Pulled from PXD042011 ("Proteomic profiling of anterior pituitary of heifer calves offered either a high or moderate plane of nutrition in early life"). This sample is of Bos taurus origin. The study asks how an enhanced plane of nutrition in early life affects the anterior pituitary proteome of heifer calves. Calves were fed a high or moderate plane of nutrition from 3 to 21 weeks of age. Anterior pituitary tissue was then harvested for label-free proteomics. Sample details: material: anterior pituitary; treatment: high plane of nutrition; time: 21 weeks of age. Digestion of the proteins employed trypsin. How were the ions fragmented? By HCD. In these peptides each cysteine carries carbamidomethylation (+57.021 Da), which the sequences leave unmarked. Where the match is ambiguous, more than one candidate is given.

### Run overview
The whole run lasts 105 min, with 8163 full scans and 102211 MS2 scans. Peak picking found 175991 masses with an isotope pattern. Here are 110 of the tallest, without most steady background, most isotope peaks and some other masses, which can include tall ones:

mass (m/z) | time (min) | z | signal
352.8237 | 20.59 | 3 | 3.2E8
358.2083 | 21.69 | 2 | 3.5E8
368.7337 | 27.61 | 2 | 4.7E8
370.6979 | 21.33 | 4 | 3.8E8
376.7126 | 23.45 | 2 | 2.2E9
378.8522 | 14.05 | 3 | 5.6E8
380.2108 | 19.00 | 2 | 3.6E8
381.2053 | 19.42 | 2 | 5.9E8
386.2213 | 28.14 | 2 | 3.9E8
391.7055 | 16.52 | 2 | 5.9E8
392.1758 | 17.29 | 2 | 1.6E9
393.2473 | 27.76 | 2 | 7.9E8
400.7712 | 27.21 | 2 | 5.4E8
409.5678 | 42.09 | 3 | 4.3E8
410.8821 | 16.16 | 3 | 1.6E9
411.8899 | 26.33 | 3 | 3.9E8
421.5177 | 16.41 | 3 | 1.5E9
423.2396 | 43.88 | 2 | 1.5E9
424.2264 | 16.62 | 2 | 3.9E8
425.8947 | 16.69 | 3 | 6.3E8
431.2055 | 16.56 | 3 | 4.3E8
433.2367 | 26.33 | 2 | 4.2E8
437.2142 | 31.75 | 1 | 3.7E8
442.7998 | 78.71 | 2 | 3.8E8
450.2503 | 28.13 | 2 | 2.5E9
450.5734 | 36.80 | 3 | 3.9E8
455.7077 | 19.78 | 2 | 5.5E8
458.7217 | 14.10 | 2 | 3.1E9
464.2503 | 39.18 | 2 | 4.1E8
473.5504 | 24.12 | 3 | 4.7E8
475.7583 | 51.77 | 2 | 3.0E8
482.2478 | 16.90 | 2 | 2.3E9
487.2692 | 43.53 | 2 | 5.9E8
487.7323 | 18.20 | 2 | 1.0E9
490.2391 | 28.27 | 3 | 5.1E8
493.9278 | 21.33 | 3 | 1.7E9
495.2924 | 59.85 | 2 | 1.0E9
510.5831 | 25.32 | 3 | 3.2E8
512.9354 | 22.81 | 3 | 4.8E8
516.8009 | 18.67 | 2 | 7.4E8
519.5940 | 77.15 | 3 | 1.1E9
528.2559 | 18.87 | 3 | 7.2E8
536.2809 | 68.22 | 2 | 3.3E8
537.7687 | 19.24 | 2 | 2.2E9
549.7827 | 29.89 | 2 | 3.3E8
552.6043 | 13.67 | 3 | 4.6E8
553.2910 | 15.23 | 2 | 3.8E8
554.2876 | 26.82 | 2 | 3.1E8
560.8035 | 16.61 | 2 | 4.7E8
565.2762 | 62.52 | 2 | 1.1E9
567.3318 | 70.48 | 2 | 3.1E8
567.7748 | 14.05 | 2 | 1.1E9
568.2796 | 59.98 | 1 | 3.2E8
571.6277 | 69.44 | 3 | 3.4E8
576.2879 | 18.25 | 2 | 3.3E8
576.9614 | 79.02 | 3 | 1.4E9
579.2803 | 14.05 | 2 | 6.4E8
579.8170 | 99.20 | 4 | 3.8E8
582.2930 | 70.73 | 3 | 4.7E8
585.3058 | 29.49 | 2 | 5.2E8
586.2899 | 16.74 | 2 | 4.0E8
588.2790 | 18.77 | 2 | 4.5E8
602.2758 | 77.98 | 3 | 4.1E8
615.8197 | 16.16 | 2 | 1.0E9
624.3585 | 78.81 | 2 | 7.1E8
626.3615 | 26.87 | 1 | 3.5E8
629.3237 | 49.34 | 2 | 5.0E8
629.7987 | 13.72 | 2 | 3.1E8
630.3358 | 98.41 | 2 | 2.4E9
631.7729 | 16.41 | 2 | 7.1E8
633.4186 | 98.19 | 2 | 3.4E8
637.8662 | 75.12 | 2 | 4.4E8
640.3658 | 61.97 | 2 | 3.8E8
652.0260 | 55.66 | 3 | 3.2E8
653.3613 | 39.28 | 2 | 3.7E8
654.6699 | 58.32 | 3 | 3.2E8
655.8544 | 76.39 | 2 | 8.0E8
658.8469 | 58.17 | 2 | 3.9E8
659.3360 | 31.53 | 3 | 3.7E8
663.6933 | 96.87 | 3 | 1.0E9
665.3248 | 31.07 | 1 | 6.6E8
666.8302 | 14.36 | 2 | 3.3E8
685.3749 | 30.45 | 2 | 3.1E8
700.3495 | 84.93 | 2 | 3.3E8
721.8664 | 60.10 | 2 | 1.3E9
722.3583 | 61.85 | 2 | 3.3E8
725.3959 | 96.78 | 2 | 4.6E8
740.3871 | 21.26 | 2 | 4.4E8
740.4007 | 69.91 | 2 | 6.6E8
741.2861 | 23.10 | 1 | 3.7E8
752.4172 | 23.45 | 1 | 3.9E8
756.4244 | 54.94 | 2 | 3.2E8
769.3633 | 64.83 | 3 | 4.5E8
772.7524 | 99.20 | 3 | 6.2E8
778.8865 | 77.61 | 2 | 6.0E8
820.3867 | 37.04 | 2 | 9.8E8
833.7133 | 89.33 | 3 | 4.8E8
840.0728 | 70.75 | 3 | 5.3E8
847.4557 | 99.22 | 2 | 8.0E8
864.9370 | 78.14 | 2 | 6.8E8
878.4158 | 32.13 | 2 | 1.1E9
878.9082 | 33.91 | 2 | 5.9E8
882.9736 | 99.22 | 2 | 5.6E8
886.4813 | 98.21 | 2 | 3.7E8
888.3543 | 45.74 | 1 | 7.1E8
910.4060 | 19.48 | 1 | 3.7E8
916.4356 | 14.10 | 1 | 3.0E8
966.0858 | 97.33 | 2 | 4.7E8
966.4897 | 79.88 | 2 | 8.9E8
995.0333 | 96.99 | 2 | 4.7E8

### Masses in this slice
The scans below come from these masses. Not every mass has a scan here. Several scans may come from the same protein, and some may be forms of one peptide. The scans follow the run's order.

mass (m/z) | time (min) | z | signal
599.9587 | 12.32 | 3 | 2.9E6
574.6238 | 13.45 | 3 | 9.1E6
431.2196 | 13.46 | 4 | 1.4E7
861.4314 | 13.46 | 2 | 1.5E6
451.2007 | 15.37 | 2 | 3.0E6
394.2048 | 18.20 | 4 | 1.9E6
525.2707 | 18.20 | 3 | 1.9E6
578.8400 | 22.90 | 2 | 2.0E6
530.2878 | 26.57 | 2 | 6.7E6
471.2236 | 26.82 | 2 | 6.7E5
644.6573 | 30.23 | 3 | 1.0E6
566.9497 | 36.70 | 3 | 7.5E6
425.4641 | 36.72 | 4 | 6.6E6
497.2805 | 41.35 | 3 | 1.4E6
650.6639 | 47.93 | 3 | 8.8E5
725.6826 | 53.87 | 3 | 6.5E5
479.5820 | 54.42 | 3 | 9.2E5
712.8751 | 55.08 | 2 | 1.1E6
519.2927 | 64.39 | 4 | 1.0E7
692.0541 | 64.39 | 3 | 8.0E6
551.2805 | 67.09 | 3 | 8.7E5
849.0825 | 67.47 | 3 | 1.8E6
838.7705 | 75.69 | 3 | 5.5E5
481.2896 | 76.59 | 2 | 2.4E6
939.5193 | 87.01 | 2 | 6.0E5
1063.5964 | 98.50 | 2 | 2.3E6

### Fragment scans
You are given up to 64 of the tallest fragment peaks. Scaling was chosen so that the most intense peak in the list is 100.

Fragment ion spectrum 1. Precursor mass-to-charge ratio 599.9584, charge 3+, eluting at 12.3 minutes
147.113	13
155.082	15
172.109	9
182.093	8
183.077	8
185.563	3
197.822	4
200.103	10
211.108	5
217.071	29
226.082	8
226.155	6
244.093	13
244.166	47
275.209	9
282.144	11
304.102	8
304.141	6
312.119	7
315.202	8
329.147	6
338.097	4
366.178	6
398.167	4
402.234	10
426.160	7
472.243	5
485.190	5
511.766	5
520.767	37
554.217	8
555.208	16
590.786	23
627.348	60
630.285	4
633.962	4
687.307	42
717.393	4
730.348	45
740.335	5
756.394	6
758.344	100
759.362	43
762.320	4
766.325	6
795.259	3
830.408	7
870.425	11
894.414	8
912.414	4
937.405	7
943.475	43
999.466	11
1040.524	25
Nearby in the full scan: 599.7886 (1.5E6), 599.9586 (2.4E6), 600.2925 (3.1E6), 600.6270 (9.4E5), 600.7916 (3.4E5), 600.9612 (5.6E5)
Candidates, best first:
- REAGSEGAPPAP[Oxidation]EEEKK - unlikely, 20%
- REAGSEGAPP[Oxidation]APEEEKK - unlikely, 20%
Source protein: Hypoxia up-regulated protein 1 (HYOU1, A0A3Q1MJM1), if the peptide is right
Annotation, assuming the first:
m/z 147.113: y1
m/z 275.209: y2
m/z 282.144: internal PAP[Oxidation]
m/z 472.243: y8^2
m/z 511.766: y9-H2O^2
m/z 520.767: y9^2
m/z 630.285: b6
m/z 687.307: b7
m/z 730.348: a8
m/z 740.335: b8-H2O
m/z 758.344: b8
m/z 943.475: y8
m/z 1040.524: y9

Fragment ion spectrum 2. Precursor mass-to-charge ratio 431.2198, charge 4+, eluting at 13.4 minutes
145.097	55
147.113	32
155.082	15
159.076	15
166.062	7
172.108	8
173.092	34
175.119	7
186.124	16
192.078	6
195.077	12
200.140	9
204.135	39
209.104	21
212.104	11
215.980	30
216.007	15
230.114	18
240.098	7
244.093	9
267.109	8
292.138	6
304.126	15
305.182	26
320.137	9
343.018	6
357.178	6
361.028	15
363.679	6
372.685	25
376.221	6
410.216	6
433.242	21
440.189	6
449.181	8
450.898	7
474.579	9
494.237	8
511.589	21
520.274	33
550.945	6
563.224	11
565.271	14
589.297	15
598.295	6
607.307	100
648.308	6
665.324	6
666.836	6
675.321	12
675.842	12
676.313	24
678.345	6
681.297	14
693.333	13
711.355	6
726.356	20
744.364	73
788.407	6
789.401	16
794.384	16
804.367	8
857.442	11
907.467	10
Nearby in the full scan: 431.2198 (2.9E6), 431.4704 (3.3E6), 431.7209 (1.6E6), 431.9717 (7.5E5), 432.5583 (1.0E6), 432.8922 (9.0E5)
Candidates, best first:
- ATQAHENIIHSSGATGK - confident, 99%
Source protein: Zeta-crystallin (CRYZ, O97764)
Annotation:
m/z 145.097: a2
m/z 147.113: y1
m/z 155.082: b2-H2O
m/z 159.076: internal TG
m/z 173.092: b2
m/z 186.124: y2-H2O
m/z 204.135: y2
m/z 209.104: internal AH
m/z 212.104: internal TQ-H2O
m/z 230.114: internal TQ
m/z 244.093: internal EN
m/z 267.109: internal HE
m/z 305.182: y3
m/z 357.178: internal ENI
m/z 363.679: y8-H2O^2
m/z 372.685: y8^2
m/z 376.221: y4
m/z 433.242: y5
m/z 450.898: y13^3
m/z 474.579: y14^3
m/z 494.237: internal HENI
m/z 520.274: y6
m/z 550.945: y16^3
m/z 589.297: y7-H2O
m/z 607.307: y7
m/z 666.836: y13-H2O^2
m/z 675.842: y13^2
m/z 711.355: y14^2
m/z 726.356: y8-H2O
m/z 744.364: y8
m/z 857.442: y9

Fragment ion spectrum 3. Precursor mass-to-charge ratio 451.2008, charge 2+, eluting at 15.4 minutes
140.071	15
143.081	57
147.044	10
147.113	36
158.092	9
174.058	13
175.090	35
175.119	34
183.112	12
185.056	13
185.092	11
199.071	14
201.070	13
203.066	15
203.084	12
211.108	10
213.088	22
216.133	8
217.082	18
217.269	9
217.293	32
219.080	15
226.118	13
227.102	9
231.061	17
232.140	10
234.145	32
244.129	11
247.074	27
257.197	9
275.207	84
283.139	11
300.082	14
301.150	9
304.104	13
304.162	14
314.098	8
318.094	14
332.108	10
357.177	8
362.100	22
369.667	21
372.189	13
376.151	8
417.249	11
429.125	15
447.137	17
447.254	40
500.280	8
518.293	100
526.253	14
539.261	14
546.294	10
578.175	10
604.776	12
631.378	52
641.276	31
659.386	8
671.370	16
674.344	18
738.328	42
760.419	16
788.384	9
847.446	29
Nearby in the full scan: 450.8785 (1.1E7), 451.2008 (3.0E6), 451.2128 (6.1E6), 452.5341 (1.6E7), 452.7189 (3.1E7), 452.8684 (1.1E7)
Candidates, best first:
- YPDYESK - confident, 98%
Source protein: Hypoxia up-regulated protein 1 (HYOU1, A0A3Q1MJM1)
Annotation:
m/z 147.113: y1
m/z 216.133: y2-H2O
m/z 234.145: y2
m/z 369.667: y6^2
m/z 376.151: b3
m/z 526.253: y4
m/z 641.276: y5
m/z 738.328: y6
Further peaks fit a co-eluting peptide: AAMDDSEIAGDKK [z=3] - b2 143.081, y2 275.207, y4 447.254, y5 518.293, y6 631.378, y7 760.419, y8 847.446

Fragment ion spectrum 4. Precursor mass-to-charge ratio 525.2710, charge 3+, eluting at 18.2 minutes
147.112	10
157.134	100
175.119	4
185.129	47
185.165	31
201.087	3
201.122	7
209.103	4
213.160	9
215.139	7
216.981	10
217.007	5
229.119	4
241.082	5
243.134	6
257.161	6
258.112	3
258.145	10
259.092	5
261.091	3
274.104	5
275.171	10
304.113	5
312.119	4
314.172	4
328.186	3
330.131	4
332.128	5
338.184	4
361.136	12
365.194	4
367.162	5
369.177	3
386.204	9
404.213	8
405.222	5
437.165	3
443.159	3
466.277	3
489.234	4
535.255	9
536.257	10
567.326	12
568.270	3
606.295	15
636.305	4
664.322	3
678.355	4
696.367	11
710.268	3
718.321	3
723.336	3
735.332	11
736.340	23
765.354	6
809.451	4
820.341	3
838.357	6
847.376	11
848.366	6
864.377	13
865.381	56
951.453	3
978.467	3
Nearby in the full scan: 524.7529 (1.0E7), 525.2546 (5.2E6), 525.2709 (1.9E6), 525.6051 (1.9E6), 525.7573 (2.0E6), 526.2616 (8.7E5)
Candidates, best first:
- INHAAEELETYRK - probable, 90%
Source protein: CTAGE family, member 5 (CTAGE5, Q0VCY9)
Annotation:
m/z 147.112: y1
m/z 365.194: b3
m/z 466.277: y3
m/z 567.326: y4
m/z 636.305: b6
m/z 678.355: y5-H2O
m/z 696.367: y5
m/z 765.354: b7
m/z 809.451: y6
Further peaks fit a co-eluting peptide: ALEEAMEQK [z=2] - b2 185.129, y2 275.171, b3 314.172, y3 404.213, y4 535.255, y5 606.295, y6 735.332, y7 864.377

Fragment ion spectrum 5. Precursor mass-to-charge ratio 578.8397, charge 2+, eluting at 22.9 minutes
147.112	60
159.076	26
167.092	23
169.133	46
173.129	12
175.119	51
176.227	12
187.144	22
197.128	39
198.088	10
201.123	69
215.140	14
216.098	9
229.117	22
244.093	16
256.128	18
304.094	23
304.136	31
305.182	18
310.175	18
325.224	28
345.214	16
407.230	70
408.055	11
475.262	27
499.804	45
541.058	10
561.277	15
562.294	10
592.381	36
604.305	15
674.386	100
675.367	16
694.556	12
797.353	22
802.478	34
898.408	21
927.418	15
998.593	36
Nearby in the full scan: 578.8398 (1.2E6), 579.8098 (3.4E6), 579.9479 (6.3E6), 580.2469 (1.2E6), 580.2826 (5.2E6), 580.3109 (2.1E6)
Candidates, best first:
- SAPVKPGIPYK - confident, 99%
Source protein: NAD(P) transhydrogenase, mitochondrial (NNT, P11024)
Annotation:
m/z 147.112: y1
m/z 159.076: b2
m/z 256.128: b3
m/z 310.175: y2
m/z 325.224: internal PVK
m/z 407.230: y3
m/z 499.804: y9^2
m/z 592.381: internal PVKPGI
m/z 674.386: y6
m/z 802.478: y7
m/z 998.593: y9

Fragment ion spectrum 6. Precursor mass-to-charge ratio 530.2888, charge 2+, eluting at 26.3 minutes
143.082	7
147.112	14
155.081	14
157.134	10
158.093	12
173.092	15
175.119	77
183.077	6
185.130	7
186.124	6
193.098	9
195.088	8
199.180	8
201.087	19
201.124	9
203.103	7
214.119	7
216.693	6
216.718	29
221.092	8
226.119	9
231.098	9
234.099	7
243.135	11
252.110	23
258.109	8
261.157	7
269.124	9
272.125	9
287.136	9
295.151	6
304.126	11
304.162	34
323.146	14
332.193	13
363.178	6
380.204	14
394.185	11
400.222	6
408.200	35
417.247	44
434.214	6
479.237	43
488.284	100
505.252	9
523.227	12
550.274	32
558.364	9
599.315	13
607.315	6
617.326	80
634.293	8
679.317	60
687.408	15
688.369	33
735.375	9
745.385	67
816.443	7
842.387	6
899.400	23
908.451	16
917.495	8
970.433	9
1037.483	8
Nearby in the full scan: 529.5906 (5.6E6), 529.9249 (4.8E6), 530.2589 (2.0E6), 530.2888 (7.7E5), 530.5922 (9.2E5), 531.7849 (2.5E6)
Candidates, best first:
- AATEELLANK - probable, 90%
Source protein: TATA element modulatory factor 1 (TMF1, F1MUW6)
Annotation:
m/z 143.082: b2
m/z 147.112: y1
m/z 226.119: b3-H2O
m/z 261.157: y2
m/z 332.193: y3
m/z 558.364: y5
m/z 687.408: y6
m/z 816.443: y7
m/z 917.495: y8

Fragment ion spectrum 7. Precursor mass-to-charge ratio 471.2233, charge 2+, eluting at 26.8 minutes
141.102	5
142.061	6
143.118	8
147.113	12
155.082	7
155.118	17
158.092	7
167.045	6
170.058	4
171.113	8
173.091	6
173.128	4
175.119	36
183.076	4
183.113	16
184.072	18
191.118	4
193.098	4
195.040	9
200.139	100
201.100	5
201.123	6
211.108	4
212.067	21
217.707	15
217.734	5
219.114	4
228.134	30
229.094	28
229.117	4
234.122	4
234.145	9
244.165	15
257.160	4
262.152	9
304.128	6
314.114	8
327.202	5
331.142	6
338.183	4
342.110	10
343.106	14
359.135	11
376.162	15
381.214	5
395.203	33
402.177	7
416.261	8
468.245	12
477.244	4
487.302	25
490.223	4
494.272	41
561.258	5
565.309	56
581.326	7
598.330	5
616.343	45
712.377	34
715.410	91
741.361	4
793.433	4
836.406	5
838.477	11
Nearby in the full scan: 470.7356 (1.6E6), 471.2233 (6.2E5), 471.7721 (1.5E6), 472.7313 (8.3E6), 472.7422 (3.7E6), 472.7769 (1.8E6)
Candidates, best first:
- EACLSFSK - probable, 90%
Source protein: Divergent protein kinase domain 2A (DIPK2A, E1BNC4)
Annotation:
m/z 147.113: y1
m/z 173.091: a2
m/z 183.076: b2-H2O
m/z 234.145: y2
m/z 343.106: b3-H2O
m/z 381.214: y3
m/z 468.245: y4
m/z 581.326: y5
m/z 741.361: y6
Further peaks fit a co-eluting peptide: NNFAVGYR [z=2] - y1 175.119, b2 229.094, y2 338.183, b3 376.162, y3 395.203, y4 494.272, y5 565.309, y6 712.377

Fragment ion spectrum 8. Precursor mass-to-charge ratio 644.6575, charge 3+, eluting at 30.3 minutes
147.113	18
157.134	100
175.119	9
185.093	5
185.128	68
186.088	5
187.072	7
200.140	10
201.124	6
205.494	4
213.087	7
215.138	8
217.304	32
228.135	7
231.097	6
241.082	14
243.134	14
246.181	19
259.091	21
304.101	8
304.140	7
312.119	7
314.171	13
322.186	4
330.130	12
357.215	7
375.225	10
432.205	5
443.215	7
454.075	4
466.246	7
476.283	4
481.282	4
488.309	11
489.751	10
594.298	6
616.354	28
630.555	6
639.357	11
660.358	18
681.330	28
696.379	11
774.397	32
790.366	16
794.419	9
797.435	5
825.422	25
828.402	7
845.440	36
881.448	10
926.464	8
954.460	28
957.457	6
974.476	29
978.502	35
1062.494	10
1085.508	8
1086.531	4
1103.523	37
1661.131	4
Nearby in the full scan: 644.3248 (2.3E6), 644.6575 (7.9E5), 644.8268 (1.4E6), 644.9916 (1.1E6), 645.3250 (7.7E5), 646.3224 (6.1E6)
Candidates, best first:
- LRGPSGAGEEPSLSQYQR - confident, 99%
Source protein: Nucleoporin 88 (NUP88, F6R672)
Annotation:
m/z 175.119: y1
m/z 186.088: internal GAG
m/z 466.246: y3
m/z 489.751: y8^2
m/z 594.298: y4
m/z 639.357: b7
m/z 681.330: y5
m/z 696.379: b8
m/z 794.419: y6
m/z 825.422: b9
m/z 881.448: y7
m/z 926.464: a10
m/z 954.460: b10
m/z 978.502: y8
Further peaks fit a co-eluting peptide: ALEEANGDLEVK [z=2] - y1 147.113, b2 185.128, y2 246.181, b3 314.171, y3 375.225, b4 443.215, y4 488.309, y6 660.358, y7 774.397, y8 845.440, y9 974.476, y10 1103.523

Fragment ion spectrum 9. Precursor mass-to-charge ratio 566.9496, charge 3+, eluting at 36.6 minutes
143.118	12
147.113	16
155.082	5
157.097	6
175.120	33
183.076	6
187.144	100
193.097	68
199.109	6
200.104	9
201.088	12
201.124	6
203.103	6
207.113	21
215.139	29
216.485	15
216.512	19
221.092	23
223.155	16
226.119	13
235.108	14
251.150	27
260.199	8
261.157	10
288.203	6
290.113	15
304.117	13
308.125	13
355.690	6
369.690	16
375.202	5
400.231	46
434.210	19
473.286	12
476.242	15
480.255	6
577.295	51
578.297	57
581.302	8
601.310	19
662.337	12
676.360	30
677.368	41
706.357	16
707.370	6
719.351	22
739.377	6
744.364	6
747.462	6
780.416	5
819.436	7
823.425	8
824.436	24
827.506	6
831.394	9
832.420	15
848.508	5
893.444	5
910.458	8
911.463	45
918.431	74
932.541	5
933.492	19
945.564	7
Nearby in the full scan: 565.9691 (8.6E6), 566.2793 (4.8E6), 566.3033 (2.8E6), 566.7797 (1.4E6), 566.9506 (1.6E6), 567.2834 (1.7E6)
Candidates, best first:
- ARFPEHELGFDPQR - confident, 99%
Source protein: Hypoxia up-regulated protein 1 (HYOU1, A0A3Q1MJM1)
Annotation:
m/z 175.120: y1
m/z 369.690: b6^2
m/z 400.231: y3
m/z 434.210: b7^2
m/z 601.310: b5
m/z 662.337: y5
m/z 719.351: y6
m/z 832.420: y7
Further peaks fit a co-eluting peptide: GYSFVTTAER [z=2] - b2 221.092, b3 308.125, y3 375.202, y5 577.295, y6 676.360

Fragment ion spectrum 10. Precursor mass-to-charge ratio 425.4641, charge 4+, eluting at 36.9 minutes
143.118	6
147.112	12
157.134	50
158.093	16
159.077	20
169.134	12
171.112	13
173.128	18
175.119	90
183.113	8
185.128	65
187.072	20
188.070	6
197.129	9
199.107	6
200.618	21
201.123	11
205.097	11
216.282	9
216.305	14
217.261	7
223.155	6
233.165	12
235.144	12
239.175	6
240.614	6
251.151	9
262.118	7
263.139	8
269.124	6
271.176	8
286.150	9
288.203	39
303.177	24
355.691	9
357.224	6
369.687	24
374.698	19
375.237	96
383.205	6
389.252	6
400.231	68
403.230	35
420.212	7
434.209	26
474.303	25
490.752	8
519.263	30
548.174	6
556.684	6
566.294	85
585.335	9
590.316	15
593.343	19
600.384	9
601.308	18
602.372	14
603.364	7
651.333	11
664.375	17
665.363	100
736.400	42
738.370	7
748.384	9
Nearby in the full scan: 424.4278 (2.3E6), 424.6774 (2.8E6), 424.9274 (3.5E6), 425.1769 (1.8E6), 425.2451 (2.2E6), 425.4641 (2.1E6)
Same neutral mass as scan 9, at another charge and at about the same time. Shared peaks include that scan's b5, b6^2, b7^2, y1 and y3.
Candidates, best first:
- ARFPEHELGFDPQR - confident, 99%
Source protein: Hypoxia up-regulated protein 1 (HYOU1, A0A3Q1MJM1)
Annotation:
m/z 158.093: y1-NH3
m/z 175.119: y1
m/z 200.618: y3^2
m/z 286.150: y2-NH3
m/z 303.177: y2
m/z 369.687: b6^2
m/z 383.205: y3-NH3
m/z 400.231: y3
m/z 434.209: b7^2
m/z 490.752: b8^2
m/z 519.263: b9^2
m/z 601.308: b5
m/z 738.370: b6
Further peaks fit a co-eluting peptide: LAVYIDR [z=2] - b2 185.128, y3 403.230, y4 566.294, y5 665.363, y6 736.400

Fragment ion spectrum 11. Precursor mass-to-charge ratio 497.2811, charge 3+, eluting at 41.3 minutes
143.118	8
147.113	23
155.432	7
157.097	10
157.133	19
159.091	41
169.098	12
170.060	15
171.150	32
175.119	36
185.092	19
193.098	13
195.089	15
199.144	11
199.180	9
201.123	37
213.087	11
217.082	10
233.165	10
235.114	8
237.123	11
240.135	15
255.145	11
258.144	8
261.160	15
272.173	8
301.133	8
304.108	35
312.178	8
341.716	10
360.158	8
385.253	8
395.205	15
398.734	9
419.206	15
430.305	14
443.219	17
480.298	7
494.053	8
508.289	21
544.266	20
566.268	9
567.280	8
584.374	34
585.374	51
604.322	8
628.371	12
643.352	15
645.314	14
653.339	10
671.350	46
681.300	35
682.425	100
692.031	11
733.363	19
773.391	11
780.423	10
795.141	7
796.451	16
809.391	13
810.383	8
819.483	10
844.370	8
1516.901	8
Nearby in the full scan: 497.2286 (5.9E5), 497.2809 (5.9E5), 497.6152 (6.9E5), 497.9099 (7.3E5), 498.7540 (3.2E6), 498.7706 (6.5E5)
Candidates, best first:
- HGSIIYHPSILPR - probable, 85%
- HGSIIYHPSLLPR - unlikely, 15%
Source protein: formyltetrahydrofolate dehydrogenase (ALDH1L2, A0AAA9T8F7)
Annotation, assuming the first:
m/z 175.119: y1
m/z 195.089: b2
m/z 240.135: internal GSI-H2O
m/z 255.145: y2-NH3
m/z 258.144: internal GSI
m/z 272.173: y2
m/z 341.716: y6^2
m/z 385.253: y3
m/z 395.205: b4
m/z 508.289: b5
m/z 585.374: y5
m/z 643.352: a6
m/z 653.339: b6-H2O
m/z 671.350: b6
m/z 682.425: y6
m/z 819.483: y7
Further peaks fit a co-eluting peptide: RFDFDYTTMHR [z=3] - y2 312.178, b3 419.206, y3 443.219, y4 544.266, b4 566.268, y5 645.314, b5 681.300

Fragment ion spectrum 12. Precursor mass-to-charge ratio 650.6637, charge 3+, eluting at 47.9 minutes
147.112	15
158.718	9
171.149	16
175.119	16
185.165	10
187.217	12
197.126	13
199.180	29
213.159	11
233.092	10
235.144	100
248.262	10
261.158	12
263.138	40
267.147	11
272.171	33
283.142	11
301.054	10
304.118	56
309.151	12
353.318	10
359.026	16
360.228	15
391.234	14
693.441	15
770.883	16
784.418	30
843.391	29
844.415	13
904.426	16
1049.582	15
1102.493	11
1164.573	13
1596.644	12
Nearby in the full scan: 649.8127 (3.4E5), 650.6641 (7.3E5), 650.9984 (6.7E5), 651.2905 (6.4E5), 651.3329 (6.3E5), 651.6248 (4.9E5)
Candidates, best first:
- VYFFTQDHKPSNPLEK - probable, 90%
Source protein: Protein phosphatase 1A (PPM1A, O62829)
Annotation:
m/z 147.112: y1
m/z 235.144: a2
m/z 263.138: b2
m/z 770.883: y13^2
m/z 784.418: y7
m/z 844.415: y14^2
m/z 1049.582: y9

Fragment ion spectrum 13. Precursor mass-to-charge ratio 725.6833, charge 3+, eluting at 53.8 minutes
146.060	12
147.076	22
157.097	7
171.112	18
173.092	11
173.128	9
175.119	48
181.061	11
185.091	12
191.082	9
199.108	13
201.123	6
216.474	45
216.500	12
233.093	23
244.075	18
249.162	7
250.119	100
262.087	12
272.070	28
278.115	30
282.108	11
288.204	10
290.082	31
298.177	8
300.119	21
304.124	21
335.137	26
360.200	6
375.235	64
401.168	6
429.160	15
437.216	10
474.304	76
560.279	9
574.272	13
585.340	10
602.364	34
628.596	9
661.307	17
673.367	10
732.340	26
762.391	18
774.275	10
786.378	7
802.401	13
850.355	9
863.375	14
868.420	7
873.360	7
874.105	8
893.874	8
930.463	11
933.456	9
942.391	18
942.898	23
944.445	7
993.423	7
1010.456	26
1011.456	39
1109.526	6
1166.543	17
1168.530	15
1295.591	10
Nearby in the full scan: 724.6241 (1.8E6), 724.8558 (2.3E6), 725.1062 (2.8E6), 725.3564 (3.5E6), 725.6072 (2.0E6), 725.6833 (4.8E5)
Candidates, best first:
- QPTVTSVCAETAQELAEGQR - probable, 90%
Source protein: PDZ and LIM domain 5 (PDLIM5, A0A3Q1N6S6)
Annotation:
m/z 175.119: y1
m/z 360.200: y3
m/z 560.279: y5
m/z 673.367: y6
m/z 802.401: y7
m/z 930.463: y8
m/z 944.445: b9
Further peaks fit a co-eluting peptide: ECPSDECGAGVFMASHFDR [z=3] - b2 290.082, y3 437.216, y4 574.272, y5 661.307, y6 732.340, y8 1010.456, y9 1109.526, y10 1166.543

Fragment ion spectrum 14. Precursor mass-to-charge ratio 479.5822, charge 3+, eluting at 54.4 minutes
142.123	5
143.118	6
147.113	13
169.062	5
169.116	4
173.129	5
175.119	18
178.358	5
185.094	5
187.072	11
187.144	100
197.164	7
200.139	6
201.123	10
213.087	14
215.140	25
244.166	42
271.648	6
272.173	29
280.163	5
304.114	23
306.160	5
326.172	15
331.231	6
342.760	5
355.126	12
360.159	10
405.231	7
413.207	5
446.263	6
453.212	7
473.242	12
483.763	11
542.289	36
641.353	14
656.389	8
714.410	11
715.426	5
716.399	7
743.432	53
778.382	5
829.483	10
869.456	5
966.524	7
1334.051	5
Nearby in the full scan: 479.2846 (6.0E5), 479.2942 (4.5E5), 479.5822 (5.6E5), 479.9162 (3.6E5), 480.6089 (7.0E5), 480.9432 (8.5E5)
Candidates, best first:
- QGEGVPDLVHVMR - confident, 99%
Source protein: Protein phosphatase 1A (PPM1A, O62829)
Annotation:
m/z 169.062: b2-NH3
m/z 175.119: y1
m/z 271.648: y4^2
m/z 306.160: y2
m/z 326.172: internal PDL
m/z 355.126: b4-NH3
m/z 405.231: y3
m/z 453.212: b5-H2O
m/z 483.763: y8^2
m/z 542.289: y4
m/z 641.353: y5
m/z 778.382: b8-H2O
m/z 869.456: y7
m/z 966.524: y8

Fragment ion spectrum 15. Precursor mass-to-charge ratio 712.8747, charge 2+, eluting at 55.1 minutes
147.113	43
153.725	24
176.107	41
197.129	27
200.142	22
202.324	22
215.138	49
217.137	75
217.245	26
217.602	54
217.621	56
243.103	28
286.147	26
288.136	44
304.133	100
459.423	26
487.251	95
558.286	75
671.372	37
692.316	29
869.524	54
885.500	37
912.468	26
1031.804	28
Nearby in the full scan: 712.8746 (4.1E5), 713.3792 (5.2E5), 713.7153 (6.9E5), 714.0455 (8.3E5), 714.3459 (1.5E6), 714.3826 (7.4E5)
Candidates, best first:
- FTGAYTLIAPNEK - probable, 90%
Source protein: Epithelial stromal interaction 1 (EPSTI1, A0AAA9TSQ8)
Annotation:
m/z 147.113: y1
m/z 288.136: b3-H2O
m/z 487.251: y4
m/z 558.286: y5
m/z 671.372: y6
m/z 885.500: y8

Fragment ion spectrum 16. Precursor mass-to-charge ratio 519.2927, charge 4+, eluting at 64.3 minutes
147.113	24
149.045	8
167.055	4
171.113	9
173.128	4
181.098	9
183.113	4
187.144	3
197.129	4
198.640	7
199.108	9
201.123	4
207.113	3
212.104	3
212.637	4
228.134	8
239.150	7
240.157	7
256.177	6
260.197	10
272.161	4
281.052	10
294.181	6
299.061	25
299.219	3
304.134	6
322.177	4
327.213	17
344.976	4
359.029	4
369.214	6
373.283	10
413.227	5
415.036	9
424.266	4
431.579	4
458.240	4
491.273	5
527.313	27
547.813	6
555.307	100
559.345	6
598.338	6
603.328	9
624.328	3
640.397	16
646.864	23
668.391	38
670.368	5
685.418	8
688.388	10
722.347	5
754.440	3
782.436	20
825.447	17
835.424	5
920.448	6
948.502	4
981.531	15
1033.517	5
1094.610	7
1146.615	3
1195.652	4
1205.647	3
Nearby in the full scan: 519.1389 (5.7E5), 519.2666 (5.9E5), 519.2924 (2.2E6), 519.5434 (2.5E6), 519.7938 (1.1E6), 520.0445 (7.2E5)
Candidates, best first:
- VRAPMLNPTLGVHEADLLK - confident, 99%
Source protein: NAD(P) transhydrogenase, mitochondrial (NNT, P11024)
Annotation:
m/z 147.113: y1
m/z 171.113: internal LG
m/z 181.098: internal PT-H2O
m/z 187.144: y3^2
m/z 199.108: internal PT
m/z 212.104: internal NP
m/z 212.637: b4^2
m/z 228.134: internal LN
m/z 239.150: b2-NH3
m/z 256.177: b2
m/z 260.197: y2
m/z 272.161: internal TLG
m/z 299.219: a3
m/z 327.213: b3
m/z 369.214: internal PTLG
m/z 373.283: y3
m/z 413.227: y7^2
m/z 424.266: b4
m/z 431.579: y12^3
m/z 491.273: y9^2
m/z 527.313: a5
m/z 547.813: y10^2
m/z 555.307: b5
m/z 559.345: y5
m/z 598.338: y11^2
m/z 640.397: a6
m/z 646.864: y12^2
m/z 668.391: b6
m/z 688.388: y6
m/z 754.440: a7
m/z 782.436: b7
m/z 825.447: y7
m/z 981.531: y9

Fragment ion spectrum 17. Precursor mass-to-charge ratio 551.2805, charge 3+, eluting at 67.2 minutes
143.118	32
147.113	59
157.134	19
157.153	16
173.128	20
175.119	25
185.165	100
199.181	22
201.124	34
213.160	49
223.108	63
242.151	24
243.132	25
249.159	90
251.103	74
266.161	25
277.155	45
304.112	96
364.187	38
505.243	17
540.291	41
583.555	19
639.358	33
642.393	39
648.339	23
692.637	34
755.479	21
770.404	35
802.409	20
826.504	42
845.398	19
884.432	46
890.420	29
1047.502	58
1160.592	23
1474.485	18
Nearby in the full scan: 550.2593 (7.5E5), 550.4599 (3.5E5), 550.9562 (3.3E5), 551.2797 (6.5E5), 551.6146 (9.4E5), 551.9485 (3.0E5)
Candidates, best first:
- AGLSYIYNMVQQHK - confident, 99%
Source protein: Conserved oligomeric Golgi complex subunit 6 (COG6, Q3SZI7)
Annotation:
m/z 147.113: y1
m/z 242.151: b3
m/z 266.161: y2-H2O
m/z 364.187: internal LSY
m/z 540.291: y4
m/z 639.358: y5
m/z 770.404: y6
m/z 884.432: y7
m/z 1047.502: y8
m/z 1160.592: y9

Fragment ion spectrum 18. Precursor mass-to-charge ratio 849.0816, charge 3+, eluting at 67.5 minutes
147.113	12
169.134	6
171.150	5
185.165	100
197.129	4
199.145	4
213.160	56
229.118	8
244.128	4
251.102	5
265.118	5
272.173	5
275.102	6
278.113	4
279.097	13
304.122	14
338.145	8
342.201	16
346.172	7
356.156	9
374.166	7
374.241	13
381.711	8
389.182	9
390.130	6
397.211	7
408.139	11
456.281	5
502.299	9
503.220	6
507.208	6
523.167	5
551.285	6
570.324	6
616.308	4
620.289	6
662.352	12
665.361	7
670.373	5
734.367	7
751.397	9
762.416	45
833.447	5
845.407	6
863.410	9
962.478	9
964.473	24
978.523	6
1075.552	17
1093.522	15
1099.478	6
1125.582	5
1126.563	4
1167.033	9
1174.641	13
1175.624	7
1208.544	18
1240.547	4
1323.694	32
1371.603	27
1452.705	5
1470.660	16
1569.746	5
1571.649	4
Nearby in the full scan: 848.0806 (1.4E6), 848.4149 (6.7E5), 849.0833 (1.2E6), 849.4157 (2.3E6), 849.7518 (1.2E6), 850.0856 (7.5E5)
Candidates, best first:
- LVEYDIDKVVYDEDSPYQNIK - confident, 99%
Source protein: Spermine synthase (SMS, Q3SZA5)
Annotation:
m/z 147.113: y1
m/z 171.150: internal VV-CO
m/z 185.165: a2
m/z 199.145: internal VV
m/z 213.160: b2
m/z 229.118: internal VE
m/z 244.128: internal DK
m/z 251.102: internal YD-CO
m/z 279.097: internal YD
m/z 342.201: b3
m/z 374.241: y3
m/z 381.711: y6^2
m/z 389.182: internal PYQ
m/z 390.130: internal EYD-H2O
m/z 408.139: internal EYD
m/z 456.281: internal IDKV
m/z 502.299: y4
m/z 507.208: internal VEYD
m/z 523.167: internal YDED
m/z 616.308: internal PYQNI
m/z 620.289: b5
m/z 665.361: y5
m/z 762.416: y6
m/z 964.473: y8
m/z 1075.552: b9
m/z 1093.522: y9
m/z 1167.033: y19^2
m/z 1174.641: b10
m/z 1208.544: y10
m/z 1371.603: y11
m/z 1452.705: b12
m/z 1470.660: y12
m/z 1569.746: y13
Further peaks fit a co-eluting peptide: STGGAPTFNITVTMTAK [z=2] - b5 374.166, y5 551.285, y7 751.397, y9 978.523, y12 1323.694

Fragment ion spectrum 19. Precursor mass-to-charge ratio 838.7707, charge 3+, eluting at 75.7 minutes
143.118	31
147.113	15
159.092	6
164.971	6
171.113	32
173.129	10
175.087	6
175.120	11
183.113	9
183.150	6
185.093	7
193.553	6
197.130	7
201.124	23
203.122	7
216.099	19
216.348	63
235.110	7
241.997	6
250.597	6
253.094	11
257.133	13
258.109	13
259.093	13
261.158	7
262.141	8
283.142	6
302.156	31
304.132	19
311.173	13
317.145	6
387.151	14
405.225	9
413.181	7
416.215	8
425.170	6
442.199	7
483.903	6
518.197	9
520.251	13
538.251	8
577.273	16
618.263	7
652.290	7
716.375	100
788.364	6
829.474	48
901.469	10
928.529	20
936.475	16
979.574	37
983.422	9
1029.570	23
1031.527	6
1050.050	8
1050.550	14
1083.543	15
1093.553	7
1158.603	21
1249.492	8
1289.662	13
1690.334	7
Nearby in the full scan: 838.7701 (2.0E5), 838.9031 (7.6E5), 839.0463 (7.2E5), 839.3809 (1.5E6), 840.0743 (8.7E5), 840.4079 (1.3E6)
Candidates, best first:
- VTQSPWSFSLTDSVPSPRPLQGK - possible, 60%
Source protein: ATP-citrate synthase (ACLY, A0A3Q1LSB6), if the peptide is right
Annotation:
m/z 147.113: y1
m/z 159.092: immonium W
m/z 173.129: a2
m/z 183.113: b2-H2O
m/z 201.124: b2
m/z 311.173: b3-H2O
m/z 416.215: b4
m/z 979.574: y9
m/z 1050.050: y19^2
m/z 1050.550: y19^2 iso1
m/z 1083.543: b20-NH3^2
Further peaks fit a co-eluting peptide: GAEEMETVIPVDVMR [z=2] - y1 175.120, b3 258.109, b4 387.151, y6 716.375, y8 928.529, y11 1289.662

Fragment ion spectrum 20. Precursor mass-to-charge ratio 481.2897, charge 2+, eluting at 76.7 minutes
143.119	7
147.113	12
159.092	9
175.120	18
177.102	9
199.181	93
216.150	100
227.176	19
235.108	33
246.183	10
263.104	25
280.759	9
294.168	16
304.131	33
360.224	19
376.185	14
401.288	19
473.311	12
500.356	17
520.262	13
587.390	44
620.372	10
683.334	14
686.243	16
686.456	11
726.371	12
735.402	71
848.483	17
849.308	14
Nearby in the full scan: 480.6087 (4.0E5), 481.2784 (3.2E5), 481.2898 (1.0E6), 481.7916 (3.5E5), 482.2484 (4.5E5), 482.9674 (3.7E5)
Candidates, best first:
- LLDFLNVK - confident, 99%
Source protein: Divergent protein kinase domain 2A (DIPK2A, E1BNC4)
Annotation:
m/z 147.113: y1
m/z 199.181: a2
m/z 227.176: b2
m/z 246.183: y2
m/z 360.224: y3
m/z 376.185: internal LDF
m/z 473.311: y4
m/z 620.372: y5
m/z 735.402: y6
m/z 848.483: y7
Further peaks fit a co-eluting peptide: RHPEYAVSVLLR [z=3] - y1 175.120, b2 294.168, y3 401.288, y4 500.356, b4 520.262, y5 587.390, y6 686.456

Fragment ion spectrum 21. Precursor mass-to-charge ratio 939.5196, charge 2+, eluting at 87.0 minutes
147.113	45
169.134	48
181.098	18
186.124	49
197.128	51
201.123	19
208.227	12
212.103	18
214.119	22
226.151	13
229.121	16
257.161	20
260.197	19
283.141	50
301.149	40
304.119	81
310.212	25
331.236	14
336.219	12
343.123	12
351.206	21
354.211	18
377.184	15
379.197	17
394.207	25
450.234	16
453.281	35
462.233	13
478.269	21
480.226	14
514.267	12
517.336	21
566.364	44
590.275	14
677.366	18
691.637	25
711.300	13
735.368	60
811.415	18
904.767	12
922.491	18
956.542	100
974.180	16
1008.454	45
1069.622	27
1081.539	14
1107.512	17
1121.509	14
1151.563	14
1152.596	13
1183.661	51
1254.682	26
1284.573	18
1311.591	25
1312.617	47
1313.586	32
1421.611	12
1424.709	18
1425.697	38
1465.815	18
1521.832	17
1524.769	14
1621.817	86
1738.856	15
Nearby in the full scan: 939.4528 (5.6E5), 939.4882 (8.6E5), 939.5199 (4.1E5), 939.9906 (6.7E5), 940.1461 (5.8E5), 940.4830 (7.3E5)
Candidates, best first:
- VEQGPLANLPNLDSVALK - confident, 99%
Source protein: Conserved oligomeric Golgi complex subunit 6 (COG6, Q3SZI7)
Annotation:
m/z 147.113: y1
m/z 201.123: a2
m/z 229.121: b2
m/z 260.197: y2
m/z 283.141: internal QGP
m/z 331.236: y3
m/z 517.336: y5
m/z 677.366: b7-H2O
m/z 922.491: b9
m/z 956.542: y9
m/z 1069.622: y10
m/z 1183.661: y11
m/z 1254.682: y12
Further peaks fit a co-eluting peptide: AGKPVICATQMLESMIK [z=2] - b3 257.161, b4 354.211, b5 453.281, y4 478.269, b6 566.364

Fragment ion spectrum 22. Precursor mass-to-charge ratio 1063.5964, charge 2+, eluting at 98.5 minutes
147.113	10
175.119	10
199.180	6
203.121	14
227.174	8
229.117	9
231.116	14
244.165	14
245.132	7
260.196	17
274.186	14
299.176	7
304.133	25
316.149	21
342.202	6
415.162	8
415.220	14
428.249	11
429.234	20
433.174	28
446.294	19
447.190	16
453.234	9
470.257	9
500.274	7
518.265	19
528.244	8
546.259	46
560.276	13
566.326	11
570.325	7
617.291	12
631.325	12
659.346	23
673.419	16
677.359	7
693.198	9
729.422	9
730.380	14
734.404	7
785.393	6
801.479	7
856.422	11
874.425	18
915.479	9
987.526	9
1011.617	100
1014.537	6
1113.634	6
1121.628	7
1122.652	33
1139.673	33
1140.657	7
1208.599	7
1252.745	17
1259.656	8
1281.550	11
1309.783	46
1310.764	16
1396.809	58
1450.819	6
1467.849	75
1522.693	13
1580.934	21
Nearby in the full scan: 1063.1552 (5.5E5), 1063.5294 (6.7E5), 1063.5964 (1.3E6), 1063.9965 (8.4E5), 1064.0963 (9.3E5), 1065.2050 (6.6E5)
Candidates, best first:
- MVSDLIASGIQPLQNLSVLK - confident, 99%
Source protein: maleylacetoacetate isomerase (GSTZ1, A0A3Q1MF01)
Annotation:
m/z 147.113: y1
m/z 199.180: internal LI-CO
m/z 203.121: a2
m/z 227.174: internal LI
m/z 229.117: internal DL
m/z 231.116: b2
m/z 260.196: y2
m/z 316.149: internal SDL
m/z 342.202: internal DLI
m/z 415.162: b4-H2O
m/z 415.220: internal VSDL
m/z 429.234: internal SDLI
m/z 433.174: b4
m/z 446.294: y4
m/z 518.265: a5
m/z 528.244: b5-H2O
m/z 546.259: b5
m/z 566.326: internal PLQNL
m/z 659.346: b6
m/z 673.419: y6
m/z 730.380: b7
m/z 801.479: y7
m/z 856.422: b9-H2O
m/z 874.425: b9
m/z 987.526: b10
m/z 1011.617: y9
m/z 1122.652: y10-NH3
m/z 1139.673: y10
m/z 1252.745: y11
m/z 1309.783: y12
m/z 1396.809: y13
m/z 1450.819: y14-NH3
m/z 1467.849: y14
m/z 1580.934: y15

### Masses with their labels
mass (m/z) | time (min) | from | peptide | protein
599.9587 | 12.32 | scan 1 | REAGSEGAPPAP[Oxidation]EEEKK (only a guess) | HYOU1, if the peptide is right
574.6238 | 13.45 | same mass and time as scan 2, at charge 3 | ATQAHENIIHSSGATGK | CRYZ
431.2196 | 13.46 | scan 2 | ATQAHENIIHSSGATGK | CRYZ
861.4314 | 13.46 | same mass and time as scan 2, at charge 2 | ATQAHENIIHSSGATGK | CRYZ
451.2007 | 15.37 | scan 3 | YPDYESK | HYOU1
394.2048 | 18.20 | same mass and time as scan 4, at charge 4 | INHAAEELETYRK | CTAGE5
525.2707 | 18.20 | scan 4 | INHAAEELETYRK | CTAGE5
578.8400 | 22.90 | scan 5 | SAPVKPGIPYK | NNT
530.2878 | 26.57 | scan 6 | AATEELLANK | TMF1
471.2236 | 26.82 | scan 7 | EACLSFSK | DIPK2A
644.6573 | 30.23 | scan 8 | LRGPSGAGEEPSLSQYQR | NUP88
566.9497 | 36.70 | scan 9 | ARFPEHELGFDPQR | HYOU1
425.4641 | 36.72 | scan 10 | ARFPEHELGFDPQR | HYOU1
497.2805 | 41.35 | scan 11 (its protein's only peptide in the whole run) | HGSIIYHPSILPR | ALDH1L2 (rests on one peptide)
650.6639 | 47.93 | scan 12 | VYFFTQDHKPSNPLEK | PPM1A
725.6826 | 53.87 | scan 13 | QPTVTSVCAETAQELAEGQR | PDLIM5
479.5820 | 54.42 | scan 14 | QGEGVPDLVHVMR | PPM1A
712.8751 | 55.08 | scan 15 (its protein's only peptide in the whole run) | FTGAYTLIAPNEK | EPSTI1 (rests on one peptide)
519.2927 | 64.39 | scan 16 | VRAPMLNPTLGVHEADLLK | NNT
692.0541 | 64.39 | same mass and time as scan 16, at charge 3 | VRAPMLNPTLGVHEADLLK | NNT
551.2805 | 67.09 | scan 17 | AGLSYIYNMVQQHK | COG6
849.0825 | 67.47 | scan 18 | LVEYDIDKVVYDEDSPYQNIK | SMS
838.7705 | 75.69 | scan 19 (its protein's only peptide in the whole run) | VTQSPWSFSLTDSVPSPRPLQGK (uncertain) | ACLY, if the peptide is right (rests on one peptide)
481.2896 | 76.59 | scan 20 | LLDFLNVK | DIPK2A
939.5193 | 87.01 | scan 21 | VEQGPLANLPNLDSVALK | COG6
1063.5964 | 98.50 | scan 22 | MVSDLIASGIQPLQNLSVLK | GSTZ1

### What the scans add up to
- Scans 3, 9 and 10: 2 peptides of Hypoxia up-regulated protein 1 (HYOU1, A0A3Q1MJM1). These scans cover residues 165-178 and 578-584 of its 1049 residues. Scan 1 may belong here too.
- Scans 5 and 16: 2 peptides of NAD(P) transhydrogenase, mitochondrial (NNT, P11024). These scans cover residues 45-55 and 128-146 of its 1086 residues.
- Scans 7 and 20: 2 peptides of Divergent protein kinase domain 2A (DIPK2A, E1BNC4). These scans cover residues 82-89 and 340-347 of its 430 residues.
- Scans 12 and 14: 2 peptides of Protein phosphatase 1A (PPM1A, O62829). These scans cover residues 157-172 and 323-335 of its 382 residues.
- Scans 17 and 21: 2 peptides of Conserved oligomeric Golgi complex subunit 6 (COG6, Q3SZI7). These scans cover residues 548-579 of its 657 residues.